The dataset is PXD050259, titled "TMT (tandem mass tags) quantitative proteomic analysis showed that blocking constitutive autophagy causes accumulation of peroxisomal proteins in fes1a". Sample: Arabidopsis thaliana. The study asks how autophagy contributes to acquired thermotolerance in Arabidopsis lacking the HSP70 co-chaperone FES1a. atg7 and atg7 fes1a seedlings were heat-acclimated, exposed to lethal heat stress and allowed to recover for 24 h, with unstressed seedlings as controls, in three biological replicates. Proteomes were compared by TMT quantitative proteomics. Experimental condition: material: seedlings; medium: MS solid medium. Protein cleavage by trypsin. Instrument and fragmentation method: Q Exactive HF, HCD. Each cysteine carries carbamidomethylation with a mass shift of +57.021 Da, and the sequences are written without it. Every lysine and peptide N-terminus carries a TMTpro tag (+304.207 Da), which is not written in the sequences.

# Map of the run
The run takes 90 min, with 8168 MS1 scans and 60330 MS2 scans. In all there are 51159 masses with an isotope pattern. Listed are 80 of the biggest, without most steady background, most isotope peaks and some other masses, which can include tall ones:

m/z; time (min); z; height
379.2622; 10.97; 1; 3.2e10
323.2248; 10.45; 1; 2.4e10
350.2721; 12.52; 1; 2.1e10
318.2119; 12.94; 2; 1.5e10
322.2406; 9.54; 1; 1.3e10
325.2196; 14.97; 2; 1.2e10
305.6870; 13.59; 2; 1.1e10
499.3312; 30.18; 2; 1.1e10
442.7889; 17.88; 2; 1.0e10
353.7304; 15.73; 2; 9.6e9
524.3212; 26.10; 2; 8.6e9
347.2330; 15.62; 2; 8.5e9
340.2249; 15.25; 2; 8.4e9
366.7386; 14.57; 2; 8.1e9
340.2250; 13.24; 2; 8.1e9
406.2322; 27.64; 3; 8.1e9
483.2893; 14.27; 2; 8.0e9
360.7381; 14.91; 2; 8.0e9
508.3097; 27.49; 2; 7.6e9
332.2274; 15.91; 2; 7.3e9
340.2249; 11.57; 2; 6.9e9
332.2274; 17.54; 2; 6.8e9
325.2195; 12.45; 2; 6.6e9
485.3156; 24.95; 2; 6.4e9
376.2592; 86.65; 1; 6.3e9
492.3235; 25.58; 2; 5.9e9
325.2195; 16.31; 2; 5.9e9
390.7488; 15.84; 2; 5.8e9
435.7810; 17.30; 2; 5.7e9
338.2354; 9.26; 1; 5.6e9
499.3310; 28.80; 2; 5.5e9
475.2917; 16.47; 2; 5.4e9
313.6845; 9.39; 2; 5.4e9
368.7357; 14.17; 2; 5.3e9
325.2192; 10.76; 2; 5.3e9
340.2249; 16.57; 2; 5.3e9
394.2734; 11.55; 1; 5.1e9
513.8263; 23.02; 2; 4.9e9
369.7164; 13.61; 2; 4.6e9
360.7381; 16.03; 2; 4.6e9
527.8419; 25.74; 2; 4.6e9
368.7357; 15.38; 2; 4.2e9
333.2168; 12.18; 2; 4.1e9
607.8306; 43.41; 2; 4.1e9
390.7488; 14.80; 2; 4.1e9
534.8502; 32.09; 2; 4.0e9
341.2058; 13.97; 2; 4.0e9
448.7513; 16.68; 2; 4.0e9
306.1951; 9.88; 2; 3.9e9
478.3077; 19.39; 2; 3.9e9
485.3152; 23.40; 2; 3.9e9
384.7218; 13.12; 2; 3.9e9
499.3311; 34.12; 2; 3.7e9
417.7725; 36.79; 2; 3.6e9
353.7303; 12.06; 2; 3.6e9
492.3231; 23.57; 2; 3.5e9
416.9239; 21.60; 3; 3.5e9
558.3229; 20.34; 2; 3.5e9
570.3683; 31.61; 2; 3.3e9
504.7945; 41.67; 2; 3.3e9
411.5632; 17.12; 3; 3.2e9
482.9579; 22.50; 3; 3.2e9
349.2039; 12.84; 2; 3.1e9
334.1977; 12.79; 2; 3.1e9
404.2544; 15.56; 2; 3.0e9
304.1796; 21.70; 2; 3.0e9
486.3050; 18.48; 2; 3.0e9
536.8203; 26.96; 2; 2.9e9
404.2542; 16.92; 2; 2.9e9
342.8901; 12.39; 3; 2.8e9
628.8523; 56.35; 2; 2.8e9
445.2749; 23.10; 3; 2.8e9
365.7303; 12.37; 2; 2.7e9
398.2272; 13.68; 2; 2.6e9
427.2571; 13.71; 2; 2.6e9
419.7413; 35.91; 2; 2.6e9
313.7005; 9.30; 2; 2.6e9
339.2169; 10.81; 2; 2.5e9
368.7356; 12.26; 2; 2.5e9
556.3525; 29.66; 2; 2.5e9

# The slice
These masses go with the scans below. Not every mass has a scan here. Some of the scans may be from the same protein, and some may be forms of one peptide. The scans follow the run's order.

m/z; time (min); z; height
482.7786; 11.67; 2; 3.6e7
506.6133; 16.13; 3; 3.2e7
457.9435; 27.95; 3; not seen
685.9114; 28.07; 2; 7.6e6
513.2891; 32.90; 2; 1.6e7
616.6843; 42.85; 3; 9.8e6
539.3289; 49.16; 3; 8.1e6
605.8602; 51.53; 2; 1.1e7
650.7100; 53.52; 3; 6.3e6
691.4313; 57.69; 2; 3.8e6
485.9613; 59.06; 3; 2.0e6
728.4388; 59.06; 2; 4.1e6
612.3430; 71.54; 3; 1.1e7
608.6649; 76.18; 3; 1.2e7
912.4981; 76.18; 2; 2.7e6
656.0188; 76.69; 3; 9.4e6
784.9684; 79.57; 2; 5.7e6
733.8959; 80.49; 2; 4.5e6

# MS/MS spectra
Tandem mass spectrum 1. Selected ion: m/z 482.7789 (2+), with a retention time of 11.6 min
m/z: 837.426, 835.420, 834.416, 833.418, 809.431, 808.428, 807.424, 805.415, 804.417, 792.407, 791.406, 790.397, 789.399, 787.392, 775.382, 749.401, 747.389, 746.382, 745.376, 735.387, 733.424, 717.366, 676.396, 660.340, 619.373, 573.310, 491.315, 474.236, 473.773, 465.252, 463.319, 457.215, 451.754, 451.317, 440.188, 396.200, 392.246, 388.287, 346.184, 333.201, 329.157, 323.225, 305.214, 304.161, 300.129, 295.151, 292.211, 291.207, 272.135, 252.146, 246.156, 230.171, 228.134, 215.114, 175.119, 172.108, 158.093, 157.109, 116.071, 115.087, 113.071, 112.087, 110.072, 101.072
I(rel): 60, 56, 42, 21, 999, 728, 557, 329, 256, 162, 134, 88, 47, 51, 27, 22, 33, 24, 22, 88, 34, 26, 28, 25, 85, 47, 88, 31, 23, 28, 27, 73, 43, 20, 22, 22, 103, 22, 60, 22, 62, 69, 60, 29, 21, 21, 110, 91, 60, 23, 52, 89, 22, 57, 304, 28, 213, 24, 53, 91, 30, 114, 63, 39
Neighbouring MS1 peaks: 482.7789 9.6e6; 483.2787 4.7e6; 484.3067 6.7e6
Labelled peaks: {"y1 +R": 175.12, "y4 +GGG": 346.18, "y6 +VQ": 573.31, "b1 +S": 392.25, "b2 +V": 491.32, "b3 +Q": 619.37, "b4 +G": 676.40, "b5 +G": 733.42, "y1-H2O": 157.11, "y1-NH3": 158.09, "y2-NH3": 215.11, "y3-NH3": 272.14, "y4-NH3": 329.16, "y5-NH3": 457.22, "a2": 463.32, "p-H2O^2": 473.77, "int. QGGG": 300.13, "immonium Q": 101.07, "immonium R-NH3": 112.09, "whole tag": 305.21}
What it could be: {"SVQGGGR": "confident"}

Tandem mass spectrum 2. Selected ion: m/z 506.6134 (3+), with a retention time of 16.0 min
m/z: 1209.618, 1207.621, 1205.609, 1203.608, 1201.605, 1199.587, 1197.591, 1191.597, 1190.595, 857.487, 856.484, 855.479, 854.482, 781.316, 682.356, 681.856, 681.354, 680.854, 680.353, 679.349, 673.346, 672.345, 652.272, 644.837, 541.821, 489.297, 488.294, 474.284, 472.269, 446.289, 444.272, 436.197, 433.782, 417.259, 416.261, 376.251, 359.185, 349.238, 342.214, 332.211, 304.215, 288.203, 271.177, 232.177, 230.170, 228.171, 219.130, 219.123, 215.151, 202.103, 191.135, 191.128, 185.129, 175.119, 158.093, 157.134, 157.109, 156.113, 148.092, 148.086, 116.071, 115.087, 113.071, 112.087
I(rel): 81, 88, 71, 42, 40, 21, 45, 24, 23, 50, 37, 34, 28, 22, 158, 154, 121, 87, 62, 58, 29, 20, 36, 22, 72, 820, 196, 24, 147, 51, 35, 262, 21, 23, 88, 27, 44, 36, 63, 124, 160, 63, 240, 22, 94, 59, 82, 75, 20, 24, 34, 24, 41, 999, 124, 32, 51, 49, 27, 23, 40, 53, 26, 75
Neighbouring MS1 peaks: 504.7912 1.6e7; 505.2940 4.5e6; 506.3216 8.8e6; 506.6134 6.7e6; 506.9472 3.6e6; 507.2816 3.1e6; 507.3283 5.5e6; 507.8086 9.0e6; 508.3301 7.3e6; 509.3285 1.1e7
Labelled peaks: {"y1 +R": 175.12, "y3 +TC": 436.20, "y5 +TD": 652.27, "y6 +E": 781.32, "b2^2 +KE": 433.78, "b4^2 +TD": 541.82, "y1-H2O": 157.11, "y1-NH3": 158.09, "immonium R-NH3": 112.09}
What it could be: {"KETDTCR": "probable"}

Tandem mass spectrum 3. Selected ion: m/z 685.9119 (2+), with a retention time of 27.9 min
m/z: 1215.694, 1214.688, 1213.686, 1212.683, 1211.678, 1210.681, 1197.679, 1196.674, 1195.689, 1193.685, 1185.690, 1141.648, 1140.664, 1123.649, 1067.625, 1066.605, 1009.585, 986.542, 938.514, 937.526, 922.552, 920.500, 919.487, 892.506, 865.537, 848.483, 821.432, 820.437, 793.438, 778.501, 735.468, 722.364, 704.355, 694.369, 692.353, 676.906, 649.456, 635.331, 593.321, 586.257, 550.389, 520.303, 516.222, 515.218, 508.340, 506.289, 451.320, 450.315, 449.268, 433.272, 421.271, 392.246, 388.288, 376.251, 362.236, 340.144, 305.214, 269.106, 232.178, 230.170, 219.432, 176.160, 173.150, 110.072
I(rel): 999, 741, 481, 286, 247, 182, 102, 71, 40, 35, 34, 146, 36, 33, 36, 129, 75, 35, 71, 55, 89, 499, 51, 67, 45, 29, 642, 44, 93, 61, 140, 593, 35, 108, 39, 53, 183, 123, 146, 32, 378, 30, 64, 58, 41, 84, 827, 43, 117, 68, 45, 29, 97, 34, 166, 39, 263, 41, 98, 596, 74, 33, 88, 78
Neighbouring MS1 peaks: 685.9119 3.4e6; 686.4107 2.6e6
Labelled peaks: {"y1 +K": 451.32, "y2 +V": 550.39, "y3 +V": 649.46, "y4 +E": 778.50, "y5 +S": 865.54, "y5^2": 433.27, "y6 +G": 922.55, "y7 +S": 1009.59, "b1 +G": 362.24, "b2 +S": 449.27, "b3 +G": 506.29, "b4 +S": 593.32, "b5 +E": 722.36, "b6 +V": 821.43, "b7 +V": 920.50, "b5-H2O": 704.36, "a2": 421.27, "a5": 694.37, "a6": 793.44, "a7": 892.51, "p-H2O^2": 676.91, "whole tag": 305.21}
What it could be: {"GSGSEVVK": "confident"}

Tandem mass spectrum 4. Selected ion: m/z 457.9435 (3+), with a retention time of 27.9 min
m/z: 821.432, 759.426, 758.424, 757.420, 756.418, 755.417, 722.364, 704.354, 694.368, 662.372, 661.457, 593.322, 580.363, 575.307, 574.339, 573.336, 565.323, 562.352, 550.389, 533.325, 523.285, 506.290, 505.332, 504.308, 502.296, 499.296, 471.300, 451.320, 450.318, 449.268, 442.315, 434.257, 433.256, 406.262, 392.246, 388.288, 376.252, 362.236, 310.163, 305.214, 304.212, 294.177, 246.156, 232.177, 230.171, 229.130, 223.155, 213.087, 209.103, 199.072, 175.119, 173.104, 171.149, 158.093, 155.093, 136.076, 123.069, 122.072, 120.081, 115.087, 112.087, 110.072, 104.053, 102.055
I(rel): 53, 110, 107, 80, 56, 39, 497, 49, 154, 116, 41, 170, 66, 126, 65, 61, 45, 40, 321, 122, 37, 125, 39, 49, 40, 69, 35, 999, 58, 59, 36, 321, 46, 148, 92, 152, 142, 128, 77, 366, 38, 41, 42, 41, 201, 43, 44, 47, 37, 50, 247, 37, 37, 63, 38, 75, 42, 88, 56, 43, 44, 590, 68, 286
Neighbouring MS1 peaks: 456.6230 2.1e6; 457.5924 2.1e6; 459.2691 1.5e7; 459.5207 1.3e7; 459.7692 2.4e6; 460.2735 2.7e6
Labelled peaks: {"y1 +K": 451.32, "y2 +V": 550.39, "b1 +G": 362.24, "b2 +S": 449.27, "b3 +G": 506.29, "b4 +S": 593.32, "b5 +E": 722.36, "b6 +V": 821.43, "b4-H2O": 575.31, "b5-H2O": 704.35, "a4": 565.32, "a5": 694.37, "immonium E": 102.06, "whole tag": 305.21}
What it could be: {"GSGSEVVK at M+1": "confident"}

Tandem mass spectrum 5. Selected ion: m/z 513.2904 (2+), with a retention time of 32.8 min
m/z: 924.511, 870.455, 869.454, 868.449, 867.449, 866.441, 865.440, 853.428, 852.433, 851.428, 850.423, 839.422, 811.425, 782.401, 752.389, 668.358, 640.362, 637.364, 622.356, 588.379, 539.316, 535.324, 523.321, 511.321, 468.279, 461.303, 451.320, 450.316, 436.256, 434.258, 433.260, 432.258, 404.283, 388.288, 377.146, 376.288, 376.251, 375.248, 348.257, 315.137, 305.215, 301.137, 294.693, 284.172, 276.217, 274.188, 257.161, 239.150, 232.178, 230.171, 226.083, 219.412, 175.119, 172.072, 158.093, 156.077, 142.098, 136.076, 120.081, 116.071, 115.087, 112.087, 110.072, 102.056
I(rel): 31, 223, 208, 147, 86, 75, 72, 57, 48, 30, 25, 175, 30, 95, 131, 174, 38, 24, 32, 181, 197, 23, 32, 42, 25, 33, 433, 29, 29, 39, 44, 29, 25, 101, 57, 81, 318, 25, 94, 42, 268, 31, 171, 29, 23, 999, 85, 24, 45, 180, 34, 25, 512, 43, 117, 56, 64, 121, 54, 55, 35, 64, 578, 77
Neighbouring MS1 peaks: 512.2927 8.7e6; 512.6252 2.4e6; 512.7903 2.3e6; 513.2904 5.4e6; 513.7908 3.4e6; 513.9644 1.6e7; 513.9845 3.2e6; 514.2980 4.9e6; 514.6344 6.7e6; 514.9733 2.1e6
Labelled peaks: {"y1 +R": 175.12, "y2 +V": 274.19, "b1 +A": 376.25, "b2 +F": 523.32, "b4 +GG": 637.36, "b5 +D": 752.39, "y1-NH3": 158.09, "y2-NH3": 257.16, "a1": 348.26, "int. FGGD": 377.15, "immonium R-NH3": 112.09, "immonium F": 120.08, "whole tag": 305.22}
What it could be: {"AFGGDVR": "likely"}

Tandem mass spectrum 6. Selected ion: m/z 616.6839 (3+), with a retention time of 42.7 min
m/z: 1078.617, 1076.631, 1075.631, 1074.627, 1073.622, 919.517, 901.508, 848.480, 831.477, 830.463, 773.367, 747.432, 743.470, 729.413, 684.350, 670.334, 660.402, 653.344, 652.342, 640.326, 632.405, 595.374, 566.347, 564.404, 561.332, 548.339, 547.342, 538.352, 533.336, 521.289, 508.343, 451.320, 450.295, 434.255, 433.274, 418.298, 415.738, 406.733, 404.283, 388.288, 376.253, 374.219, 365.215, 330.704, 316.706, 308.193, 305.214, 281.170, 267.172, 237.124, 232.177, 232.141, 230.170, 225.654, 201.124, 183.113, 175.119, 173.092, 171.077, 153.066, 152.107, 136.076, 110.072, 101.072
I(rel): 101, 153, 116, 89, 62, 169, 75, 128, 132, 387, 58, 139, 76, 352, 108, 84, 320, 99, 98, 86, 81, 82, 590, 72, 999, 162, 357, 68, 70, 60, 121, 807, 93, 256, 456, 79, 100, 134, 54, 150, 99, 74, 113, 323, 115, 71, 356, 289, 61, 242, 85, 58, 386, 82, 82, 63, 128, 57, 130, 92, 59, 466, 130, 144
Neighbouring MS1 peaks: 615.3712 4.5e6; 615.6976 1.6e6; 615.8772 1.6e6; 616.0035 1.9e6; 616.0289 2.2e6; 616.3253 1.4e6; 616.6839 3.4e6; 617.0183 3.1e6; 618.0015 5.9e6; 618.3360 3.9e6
Labelled peaks: {"y1 +K": 451.32, "y2 +D": 566.35, "y3 +Y": 729.41, "y4 +T": 830.46, "b1 +Q": 433.27, "b2 +Q": 561.33, "b3 +V": 660.40, "b4 +S": 747.43, "b5 +T": 848.48, "b6 +A": 919.52, "y2-H2O": 548.34, "b6-H2O": 901.51, "a2": 533.34, "a3": 632.41, "int. TA": 173.09, "int. VT-H2O": 183.11, "int. VT": 201.12, "immonium Q": 101.07, "immonium Y": 136.08, "whole tag": 305.21}
What it could be: {"QQVSTAVTYDK": "confident"}

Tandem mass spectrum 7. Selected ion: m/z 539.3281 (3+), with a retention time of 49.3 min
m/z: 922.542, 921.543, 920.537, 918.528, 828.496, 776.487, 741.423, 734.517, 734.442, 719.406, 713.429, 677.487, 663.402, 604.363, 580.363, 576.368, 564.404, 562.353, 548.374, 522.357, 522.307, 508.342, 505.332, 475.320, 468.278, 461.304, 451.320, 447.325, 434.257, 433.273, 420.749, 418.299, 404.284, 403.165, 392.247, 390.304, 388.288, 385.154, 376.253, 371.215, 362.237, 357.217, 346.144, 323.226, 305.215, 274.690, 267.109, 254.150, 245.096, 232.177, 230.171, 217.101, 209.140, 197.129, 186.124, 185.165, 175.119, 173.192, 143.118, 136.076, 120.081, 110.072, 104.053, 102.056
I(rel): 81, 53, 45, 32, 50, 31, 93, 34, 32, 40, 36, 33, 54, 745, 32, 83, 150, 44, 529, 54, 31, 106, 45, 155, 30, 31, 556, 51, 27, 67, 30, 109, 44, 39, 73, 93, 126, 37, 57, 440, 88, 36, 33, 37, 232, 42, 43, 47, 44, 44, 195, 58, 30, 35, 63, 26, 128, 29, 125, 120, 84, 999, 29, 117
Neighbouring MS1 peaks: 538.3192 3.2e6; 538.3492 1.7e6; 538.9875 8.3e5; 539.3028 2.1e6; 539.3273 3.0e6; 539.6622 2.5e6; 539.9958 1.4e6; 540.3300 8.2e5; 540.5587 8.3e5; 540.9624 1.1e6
Labelled peaks: {"y1 +K": 451.32, "y2 +P": 548.37, "y2^2": 274.69, "y3 +D": 663.40, "y4 +I": 776.49, "b1 +G": 362.24, "b2 +I": 475.32, "b3 +E": 604.36, "b4 +H": 741.42, "b4^2": 371.22, "b5^2 +V": 420.75, "a2": 447.33, "a3": 576.37, "a4": 713.43, "int. EH": 267.11, "immonium E": 102.06, "immonium H": 110.07, "whole tag": 305.22}
What it could be: {"GIEHVIDPK": "confident"}

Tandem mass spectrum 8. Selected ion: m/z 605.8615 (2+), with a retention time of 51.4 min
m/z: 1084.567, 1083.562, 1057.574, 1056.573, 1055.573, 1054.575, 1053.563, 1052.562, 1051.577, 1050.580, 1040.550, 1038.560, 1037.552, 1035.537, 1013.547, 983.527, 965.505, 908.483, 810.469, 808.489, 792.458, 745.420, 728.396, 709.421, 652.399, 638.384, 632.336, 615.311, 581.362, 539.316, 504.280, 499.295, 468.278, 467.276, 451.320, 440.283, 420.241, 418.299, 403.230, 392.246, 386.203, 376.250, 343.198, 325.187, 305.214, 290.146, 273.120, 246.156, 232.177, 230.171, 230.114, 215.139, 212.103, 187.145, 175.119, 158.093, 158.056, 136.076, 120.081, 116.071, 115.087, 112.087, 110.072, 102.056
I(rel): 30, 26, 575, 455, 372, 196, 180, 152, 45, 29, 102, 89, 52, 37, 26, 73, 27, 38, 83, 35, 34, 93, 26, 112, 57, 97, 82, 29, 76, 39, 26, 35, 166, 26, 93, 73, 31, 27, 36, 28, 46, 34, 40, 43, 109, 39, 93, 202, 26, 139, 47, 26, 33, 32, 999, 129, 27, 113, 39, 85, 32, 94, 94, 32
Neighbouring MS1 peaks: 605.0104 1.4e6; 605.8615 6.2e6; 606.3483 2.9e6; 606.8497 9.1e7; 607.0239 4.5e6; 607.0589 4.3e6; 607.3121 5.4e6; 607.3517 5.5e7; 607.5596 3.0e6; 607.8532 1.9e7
Labelled peaks: {"y1 +R": 175.12, "y2 +D": 290.15, "y3 +I": 403.23, "b1 +Y": 468.28, "b2 +L": 581.36, "b3 +A": 652.40, "y1-NH3": 158.09, "y2-NH3": 273.12, "y3-NH3": 386.20, "a1": 440.28, "immonium R-NH3": 112.09, "immonium Y": 136.08, "whole tag": 305.21}
What it could be: {"YLARIDR": "likely"}

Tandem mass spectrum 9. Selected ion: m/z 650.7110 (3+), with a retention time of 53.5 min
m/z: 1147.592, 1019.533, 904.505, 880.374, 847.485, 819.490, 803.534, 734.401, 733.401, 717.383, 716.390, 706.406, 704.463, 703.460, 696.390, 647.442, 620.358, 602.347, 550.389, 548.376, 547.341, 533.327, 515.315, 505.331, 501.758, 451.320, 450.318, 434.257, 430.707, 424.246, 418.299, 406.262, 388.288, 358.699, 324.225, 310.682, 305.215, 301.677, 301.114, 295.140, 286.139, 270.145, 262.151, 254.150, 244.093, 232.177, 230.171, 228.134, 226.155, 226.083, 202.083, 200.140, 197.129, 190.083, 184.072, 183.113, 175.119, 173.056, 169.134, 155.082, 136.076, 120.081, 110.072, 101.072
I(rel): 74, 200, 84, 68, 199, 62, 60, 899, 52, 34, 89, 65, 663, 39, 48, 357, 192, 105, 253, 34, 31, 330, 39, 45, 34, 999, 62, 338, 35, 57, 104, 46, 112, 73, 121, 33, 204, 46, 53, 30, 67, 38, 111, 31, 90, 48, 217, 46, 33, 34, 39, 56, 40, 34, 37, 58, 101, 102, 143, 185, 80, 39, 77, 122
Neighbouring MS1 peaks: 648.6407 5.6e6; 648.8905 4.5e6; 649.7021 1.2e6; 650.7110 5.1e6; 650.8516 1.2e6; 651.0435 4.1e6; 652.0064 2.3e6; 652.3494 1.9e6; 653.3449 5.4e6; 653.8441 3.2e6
Labelled peaks: {"y1 +K": 451.32, "y2 +V": 550.39, "y3 +P": 647.44, "y3^2": 324.23, "y4 +G": 704.46, "y5 +V": 803.53, "b1 +E": 434.26, "b2 +V": 533.33, "b3 +S": 620.36, "b4 +N": 734.40, "b5 +L": 847.49, "b6 +G": 904.51, "b7 +D": 1019.53, "b8 +Q": 1147.59, "b2-H2O": 515.32, "b3-H2O": 602.35, "b4-H2O": 716.39, "a1": 406.26, "a2": 505.33, "a4": 706.41, "a5": 819.49, "int. GP": 155.08, "int. PV-CO": 169.13, "int. GD": 173.06, "int. SN-H2O": 184.07, "int. PV": 197.13, "int. NL-CO": 200.14, "int. SN": 202.08, "int. NL": 228.13, "int. DQ": 244.09, "int. VGP": 254.15, "int. LGD": 286.14, "int. GDQ": 301.11, "immonium Q": 101.07, "whole tag": 305.22}
What it could be: {"EVSNLGDQVGPVK": "confident"}

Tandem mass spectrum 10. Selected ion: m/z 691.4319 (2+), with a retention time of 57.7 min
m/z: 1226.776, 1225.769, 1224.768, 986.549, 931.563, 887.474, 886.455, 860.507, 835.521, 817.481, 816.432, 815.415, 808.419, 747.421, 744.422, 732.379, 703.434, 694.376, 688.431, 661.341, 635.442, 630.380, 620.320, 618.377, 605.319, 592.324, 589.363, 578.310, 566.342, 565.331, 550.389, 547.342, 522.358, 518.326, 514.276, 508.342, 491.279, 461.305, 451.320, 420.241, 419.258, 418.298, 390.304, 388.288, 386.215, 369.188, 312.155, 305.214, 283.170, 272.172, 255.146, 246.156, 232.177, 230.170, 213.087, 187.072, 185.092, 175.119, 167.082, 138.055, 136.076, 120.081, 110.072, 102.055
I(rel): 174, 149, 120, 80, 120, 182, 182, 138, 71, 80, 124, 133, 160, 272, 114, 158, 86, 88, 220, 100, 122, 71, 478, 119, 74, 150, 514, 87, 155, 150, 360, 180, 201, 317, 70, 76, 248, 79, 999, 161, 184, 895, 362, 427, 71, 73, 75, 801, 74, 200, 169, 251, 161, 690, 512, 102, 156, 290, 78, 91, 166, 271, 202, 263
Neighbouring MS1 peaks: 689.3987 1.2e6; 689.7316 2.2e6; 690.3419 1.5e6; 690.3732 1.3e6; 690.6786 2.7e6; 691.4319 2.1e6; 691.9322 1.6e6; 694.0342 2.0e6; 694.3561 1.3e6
Labelled peaks: {"y1 +K": 451.32, "y2 +A": 522.36, "y3 +L": 635.44, "y5 +AE": 835.52, "b1 +L": 418.30, "b2 +E": 547.34, "b3 +A": 618.38, "b4 +E": 747.42, "b5 +L": 860.51, "a1": 390.30, "immonium E": 102.06, "whole tag": 305.21}
What it could be: {"LEAELAK": "probable"}

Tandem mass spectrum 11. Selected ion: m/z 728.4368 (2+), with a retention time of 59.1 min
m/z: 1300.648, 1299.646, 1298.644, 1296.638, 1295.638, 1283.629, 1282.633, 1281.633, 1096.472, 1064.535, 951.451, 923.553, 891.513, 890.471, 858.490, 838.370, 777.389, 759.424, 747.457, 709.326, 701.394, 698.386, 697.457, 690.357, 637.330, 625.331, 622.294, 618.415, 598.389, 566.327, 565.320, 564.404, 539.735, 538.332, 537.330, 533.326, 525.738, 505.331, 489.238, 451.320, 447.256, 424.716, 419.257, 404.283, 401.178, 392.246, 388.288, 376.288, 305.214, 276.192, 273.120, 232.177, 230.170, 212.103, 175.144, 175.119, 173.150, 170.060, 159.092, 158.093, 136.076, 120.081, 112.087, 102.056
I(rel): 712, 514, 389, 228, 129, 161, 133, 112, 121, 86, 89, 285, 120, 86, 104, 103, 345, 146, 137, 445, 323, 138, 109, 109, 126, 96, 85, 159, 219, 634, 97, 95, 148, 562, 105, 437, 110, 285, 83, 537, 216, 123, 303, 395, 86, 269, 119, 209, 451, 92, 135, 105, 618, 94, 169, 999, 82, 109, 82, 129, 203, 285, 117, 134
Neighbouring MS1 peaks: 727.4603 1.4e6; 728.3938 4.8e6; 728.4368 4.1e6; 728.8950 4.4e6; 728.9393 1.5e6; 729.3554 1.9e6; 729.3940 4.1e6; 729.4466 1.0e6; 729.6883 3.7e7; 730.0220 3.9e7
Labelled peaks: {"y1 +K": 451.32, "y2 +F": 598.39, "y3 +V": 697.46, "y5 +PE": 923.55, "b1 +V": 404.28, "b2 +E": 533.33, "b4 +PE": 759.42, "b5 +V": 858.49, "a1": 376.29, "a2": 505.33, "immonium E": 102.06, "immonium F": 120.08, "whole tag": 305.21}
What it could be: {"VEPEVFK": "confident"}
Probable co-eluting peptide: SLIESGFGADR, 2+, precursor 728.39. Ions: y1 175.12, b3 618.42, y6 622.29, y7 709.33, b4 747.46, y8 838.37, b6 891.51, y9 951.45, y10 1064.54

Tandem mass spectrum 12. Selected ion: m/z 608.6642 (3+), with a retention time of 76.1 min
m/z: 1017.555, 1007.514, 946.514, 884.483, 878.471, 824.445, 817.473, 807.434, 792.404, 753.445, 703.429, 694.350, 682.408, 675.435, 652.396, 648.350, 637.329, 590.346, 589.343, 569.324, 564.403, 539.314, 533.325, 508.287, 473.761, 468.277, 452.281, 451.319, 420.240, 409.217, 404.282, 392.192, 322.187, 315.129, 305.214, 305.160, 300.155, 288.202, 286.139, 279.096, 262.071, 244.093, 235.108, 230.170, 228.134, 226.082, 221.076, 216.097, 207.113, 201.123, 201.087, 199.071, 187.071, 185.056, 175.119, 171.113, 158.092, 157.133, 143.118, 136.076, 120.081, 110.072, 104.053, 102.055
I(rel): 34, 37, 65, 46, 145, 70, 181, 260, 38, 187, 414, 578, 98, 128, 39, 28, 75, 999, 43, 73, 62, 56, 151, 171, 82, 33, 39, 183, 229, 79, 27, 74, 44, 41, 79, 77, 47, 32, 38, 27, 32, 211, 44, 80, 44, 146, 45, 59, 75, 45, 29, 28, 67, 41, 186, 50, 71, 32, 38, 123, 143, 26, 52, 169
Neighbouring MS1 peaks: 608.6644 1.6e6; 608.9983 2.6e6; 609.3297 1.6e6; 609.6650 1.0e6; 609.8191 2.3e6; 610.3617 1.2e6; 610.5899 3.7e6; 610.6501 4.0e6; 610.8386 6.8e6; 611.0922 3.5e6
Labelled peaks: {"y1 +R": 175.12, "y2 +F": 322.19, "y3 +S": 409.22, "y4 +V": 508.29, "y5 +E": 637.33, "y6 +G": 694.35, "y7 +L": 807.43, "y8 +A": 878.47, "y9 +E": 1007.51, "b1 +D": 420.24, "b2 +L": 533.33, "b3 +G": 590.35, "b4 +I": 703.43, "b5 +N": 817.47, "b6 +E": 946.51, "b7 +A": 1017.56, "y1-NH3": 158.09, "y2-NH3": 305.16, "y3-NH3": 392.19, "a4": 675.44, "int. LG-CO": 143.12, "int. LG": 171.11, "int. GE": 187.07, "int. EA": 201.09, "int. SF-CO": 207.11, "int. NE-CO": 216.10, "int. NE-H2O": 226.08, "int. IN": 228.13, "int. SF": 235.11, "int. NE": 244.09, "int. GEV": 286.14, "int. LGE": 300.16, "int. NEA": 315.13, "immonium E": 102.06, "immonium F": 120.08, "whole tag": 305.21}
What it could be: {"DLGINEALGEVSFR": "confident"}

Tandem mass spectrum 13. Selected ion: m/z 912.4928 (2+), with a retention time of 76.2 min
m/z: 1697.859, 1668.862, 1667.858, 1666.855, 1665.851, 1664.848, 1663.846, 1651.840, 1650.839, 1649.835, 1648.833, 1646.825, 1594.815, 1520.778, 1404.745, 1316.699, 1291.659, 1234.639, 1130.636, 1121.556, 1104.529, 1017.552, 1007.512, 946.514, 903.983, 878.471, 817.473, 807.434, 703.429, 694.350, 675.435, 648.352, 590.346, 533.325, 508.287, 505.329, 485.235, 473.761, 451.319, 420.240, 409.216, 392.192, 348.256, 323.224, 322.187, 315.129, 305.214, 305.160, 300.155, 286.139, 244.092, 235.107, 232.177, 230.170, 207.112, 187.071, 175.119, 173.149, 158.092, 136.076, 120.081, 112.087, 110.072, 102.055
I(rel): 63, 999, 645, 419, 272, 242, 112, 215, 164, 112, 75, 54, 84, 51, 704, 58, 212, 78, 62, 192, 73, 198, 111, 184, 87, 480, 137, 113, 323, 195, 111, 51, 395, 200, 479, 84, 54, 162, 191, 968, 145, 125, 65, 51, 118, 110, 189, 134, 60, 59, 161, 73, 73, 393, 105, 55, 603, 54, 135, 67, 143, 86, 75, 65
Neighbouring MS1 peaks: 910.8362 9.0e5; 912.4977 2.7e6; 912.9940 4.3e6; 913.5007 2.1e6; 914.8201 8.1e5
The same neutral mass as scan 12, in a different charge state and at about the same time. The peaks in common include scan 12's y1, y2, y3, y4, y6, y7, y8 and y9.
Labelled peaks: {"y1 +R": 175.12, "y2 +F": 322.19, "y3 +S": 409.22, "y4 +V": 508.29, "y6 +GE": 694.35, "y7 +L": 807.43, "y8 +A": 878.47, "y9 +E": 1007.51, "y10 +N": 1121.56, "y11 +I": 1234.64, "y12 +G": 1291.66, "y13 +L": 1404.75, "b1 +D": 420.24, "b2 +L": 533.33, "b3 +G": 590.35, "b4 +I": 703.43, "b5 +N": 817.47, "b6 +E": 946.51, "b7 +A": 1017.55, "b8 +L": 1130.64, "b10 +GE": 1316.70, "y1-NH3": 158.09, "y2-NH3": 305.16, "y3-NH3": 392.19, "y10-NH3": 1104.53, "a2": 505.33, "a4": 675.44, "p-NH3^2": 903.98, "int. GE": 187.07, "int. SF-CO": 207.11, "int. SF": 235.11, "int. NE": 244.09, "int. GEV": 286.14, "int. LGE": 300.16, "int. NEA": 315.13, "immonium E": 102.06, "immonium R-NH3": 112.09, "immonium F": 120.08, "whole tag": 305.21}
What it could be: {"DLGINEALGEVSFR": "confident"}

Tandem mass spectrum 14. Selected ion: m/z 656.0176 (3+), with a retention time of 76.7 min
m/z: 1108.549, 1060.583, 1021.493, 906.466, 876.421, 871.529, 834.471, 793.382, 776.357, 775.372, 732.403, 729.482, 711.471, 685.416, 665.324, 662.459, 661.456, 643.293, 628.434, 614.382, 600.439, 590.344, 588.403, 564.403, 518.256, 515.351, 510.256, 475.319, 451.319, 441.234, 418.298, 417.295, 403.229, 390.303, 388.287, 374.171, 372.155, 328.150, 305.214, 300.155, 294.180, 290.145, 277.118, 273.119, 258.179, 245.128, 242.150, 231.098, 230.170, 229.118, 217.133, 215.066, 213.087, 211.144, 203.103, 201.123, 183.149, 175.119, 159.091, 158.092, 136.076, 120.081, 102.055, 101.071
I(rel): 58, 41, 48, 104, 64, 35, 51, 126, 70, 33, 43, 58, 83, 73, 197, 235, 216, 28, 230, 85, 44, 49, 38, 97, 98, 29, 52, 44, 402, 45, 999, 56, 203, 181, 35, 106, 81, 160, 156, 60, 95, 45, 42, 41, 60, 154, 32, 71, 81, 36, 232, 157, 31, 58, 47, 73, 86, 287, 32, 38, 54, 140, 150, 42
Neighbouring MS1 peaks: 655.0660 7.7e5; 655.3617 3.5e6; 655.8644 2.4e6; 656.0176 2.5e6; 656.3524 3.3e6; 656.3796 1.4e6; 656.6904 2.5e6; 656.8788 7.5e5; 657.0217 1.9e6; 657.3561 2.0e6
Labelled peaks: {"y1 +R": 175.12, "y2 +D": 290.15, "y3 +L": 403.23, "y4 +D": 518.26, "y5 +F": 665.32, "y6 +Q": 793.38, "y7 +L": 906.47, "y8 +D": 1021.49, "b1 +I": 418.30, "b2 +P": 515.35, "b3 +L": 628.43, "b4 +T": 729.48, "b7 +ESD": 1060.58, "y1-NH3": 158.09, "y2-NH3": 273.12, "y6-H2O": 775.37, "y6-NH3": 776.36, "b4-H2O": 711.47, "a1": 390.30, "a3": 600.44, "int. PL-CO": 183.15, "int. DL-CO": 201.12, "int. TE-CO": 203.10, "int. PL": 211.14, "int. TE-H2O": 213.09, "int. DL": 229.12, "int. TE": 231.10, "int. LQ": 242.15, "int. PLTE": 441.23, "int. PLTESD": 643.29, "immonium Q": 101.07, "immonium E": 102.06, "immonium F": 120.08, "whole tag": 305.21}
What it could be: {"IPLTESDLQFDLDR": "confident"}

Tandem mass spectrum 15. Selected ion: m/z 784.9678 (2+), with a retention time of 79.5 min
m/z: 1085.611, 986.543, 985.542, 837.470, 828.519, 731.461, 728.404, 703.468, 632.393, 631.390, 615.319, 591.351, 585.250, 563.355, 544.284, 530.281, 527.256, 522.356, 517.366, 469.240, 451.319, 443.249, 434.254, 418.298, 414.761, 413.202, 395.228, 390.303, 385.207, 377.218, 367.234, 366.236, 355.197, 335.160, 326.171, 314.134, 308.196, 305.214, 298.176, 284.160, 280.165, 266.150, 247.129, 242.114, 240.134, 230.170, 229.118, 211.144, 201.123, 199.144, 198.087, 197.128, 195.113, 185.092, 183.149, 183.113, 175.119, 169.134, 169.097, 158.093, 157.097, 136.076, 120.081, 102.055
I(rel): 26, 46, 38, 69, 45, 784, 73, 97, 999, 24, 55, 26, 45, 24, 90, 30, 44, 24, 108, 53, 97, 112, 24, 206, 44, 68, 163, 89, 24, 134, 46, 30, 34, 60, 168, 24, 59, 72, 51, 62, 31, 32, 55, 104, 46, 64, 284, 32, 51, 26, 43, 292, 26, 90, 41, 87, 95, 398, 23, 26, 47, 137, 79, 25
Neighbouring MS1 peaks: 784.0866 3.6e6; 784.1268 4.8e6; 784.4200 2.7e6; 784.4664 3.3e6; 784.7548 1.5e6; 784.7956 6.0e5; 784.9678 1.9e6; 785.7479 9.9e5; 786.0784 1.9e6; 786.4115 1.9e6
Labelled peaks: {"y2 +EV": 247.13, "y4 +PV": 443.25, "y5 +S": 530.28, "y8 +PPL": 837.47, "b1 +L": 418.30, "b2 +V": 517.37, "b3 +D": 632.39, "b4 +V": 731.46, "b5 +P": 828.52, "y2-H2O": 229.12, "a1": 390.30, "a4": 703.47, "int. SP-CO": 157.10, "int. VP-CO": 169.13, "int. LS-H2O": 183.11, "int. PL-CO": 183.15, "int. SP": 185.09, "int. PP": 195.11, "int. VP": 197.13, "int. LS": 201.12, "int. PL": 211.14, "int. SPV-H2O": 266.15, "int. PLS-H2O": 280.17, "int. SPV": 284.16, "int. PLS": 298.18, "int. PPL": 308.20, "int. PVE": 326.17, "int. PPLS": 395.23, "int. SPVE": 413.20, "int. PPLSPV": 591.35, "immonium E": 102.06, "whole tag": 305.21}
What it could be: {"LVDVPPLSPVEV at M+1": "confident"}

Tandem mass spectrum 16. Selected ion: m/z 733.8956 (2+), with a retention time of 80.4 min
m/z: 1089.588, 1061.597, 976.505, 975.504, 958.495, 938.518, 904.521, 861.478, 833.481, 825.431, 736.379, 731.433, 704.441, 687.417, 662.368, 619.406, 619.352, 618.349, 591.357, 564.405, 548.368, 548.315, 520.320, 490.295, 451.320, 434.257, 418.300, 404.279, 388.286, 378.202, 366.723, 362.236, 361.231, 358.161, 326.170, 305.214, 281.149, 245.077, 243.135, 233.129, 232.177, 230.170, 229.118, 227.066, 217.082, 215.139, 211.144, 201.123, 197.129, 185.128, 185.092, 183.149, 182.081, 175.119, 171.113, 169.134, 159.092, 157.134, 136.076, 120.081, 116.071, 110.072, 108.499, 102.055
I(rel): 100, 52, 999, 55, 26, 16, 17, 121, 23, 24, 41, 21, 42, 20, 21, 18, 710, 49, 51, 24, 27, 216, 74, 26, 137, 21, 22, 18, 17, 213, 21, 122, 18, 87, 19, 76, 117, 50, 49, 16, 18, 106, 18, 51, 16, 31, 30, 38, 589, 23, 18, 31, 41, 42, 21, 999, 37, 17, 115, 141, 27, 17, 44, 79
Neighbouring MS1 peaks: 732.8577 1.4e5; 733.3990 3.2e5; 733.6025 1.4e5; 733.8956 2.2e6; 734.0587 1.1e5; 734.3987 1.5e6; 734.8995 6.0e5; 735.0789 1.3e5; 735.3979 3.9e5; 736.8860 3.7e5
Labelled peaks: {"y1 +Y": 182.08, "y2 +V": 281.15, "y3 +P": 378.20, "b1 +G": 362.24, "b2 +W": 548.32, "b3 +A": 619.35, "b5 +LE": 861.48, "b6 +D": 976.51, "b7 +L": 1089.59, "b6-H2O": 958.50, "a2": 520.32, "a3": 591.36, "a5": 833.48, "a7": 1061.60, "int. AL-CO": 157.13, "int. PV-CO": 169.13, "int. LP-CO": 183.15, "int. AL": 185.13, "int. PV": 197.13, "int. DL-CO": 201.12, "int. LP": 211.14, "int. LE-CO": 215.14, "int. ED-CO": 217.08, "int. ED-H2O": 227.07, "int. DL": 229.12, "int. LE": 243.14, "int. ED": 245.08, "int. DLP": 326.17, "int. LED": 358.16, "immonium E": 102.06, "immonium Y": 136.08, "immonium W": 159.09, "whole tag": 305.21}
What it could be: {"GWALEDLPVY": "confident"}

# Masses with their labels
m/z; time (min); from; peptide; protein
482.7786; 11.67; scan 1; SVQGGGR; EMB1144
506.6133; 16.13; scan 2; KETDTCR; EMB1144
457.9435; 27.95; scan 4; GSGSEVVK at M+1; HCF101
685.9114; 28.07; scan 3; GSGSEVVK; HCF101
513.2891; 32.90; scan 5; AFGGDVR (uncertain); HFLX, if the peptide is right
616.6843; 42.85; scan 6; QQVSTAVTYDK; HCF101
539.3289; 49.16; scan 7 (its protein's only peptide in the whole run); GIEHVIDPK; HSL1 (rests on one peptide)
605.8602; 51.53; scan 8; YLARIDR (uncertain); -
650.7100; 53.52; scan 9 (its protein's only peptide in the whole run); EVSNLGDQVGPVK; At2g47250 (rests on one peptide)
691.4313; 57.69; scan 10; LEAELAK; EMB1144
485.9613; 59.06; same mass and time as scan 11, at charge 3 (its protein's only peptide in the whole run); VEPEVFK; hypothetical protein (A0A178UEN5) (rests on one peptide)
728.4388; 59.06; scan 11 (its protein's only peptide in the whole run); VEPEVFK; hypothetical protein (A0A178UEN5) (rests on one peptide)
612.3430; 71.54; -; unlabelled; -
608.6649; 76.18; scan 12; DLGINEALGEVSFR; HCF101
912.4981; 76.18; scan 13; DLGINEALGEVSFR; HCF101
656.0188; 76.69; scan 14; IPLTESDLQFDLDR; EMB1144
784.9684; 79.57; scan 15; LVDVPPLSPVEV at M+1; HCF101
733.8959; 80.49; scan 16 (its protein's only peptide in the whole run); GWALEDLPVY; FLS5 (rests on one peptide)

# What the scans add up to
- Scans 1, 2, 10 and 14: 4 peptides of Chorismate synthase, chloroplastic (EMB1144, P57720). These scans cover residues 83-96, 109-115, 168-174 and 282-288 of its 436 residues.
- Scans 3, 4, 6, 12, 13 and 15: 4 peptides of Fe-S cluster assembly factor HCF101, chloroplastic (HCF101, Q6STH5). These scans cover residues 107-120, 362-369, 424-434 and 521-532 of its 532 residues.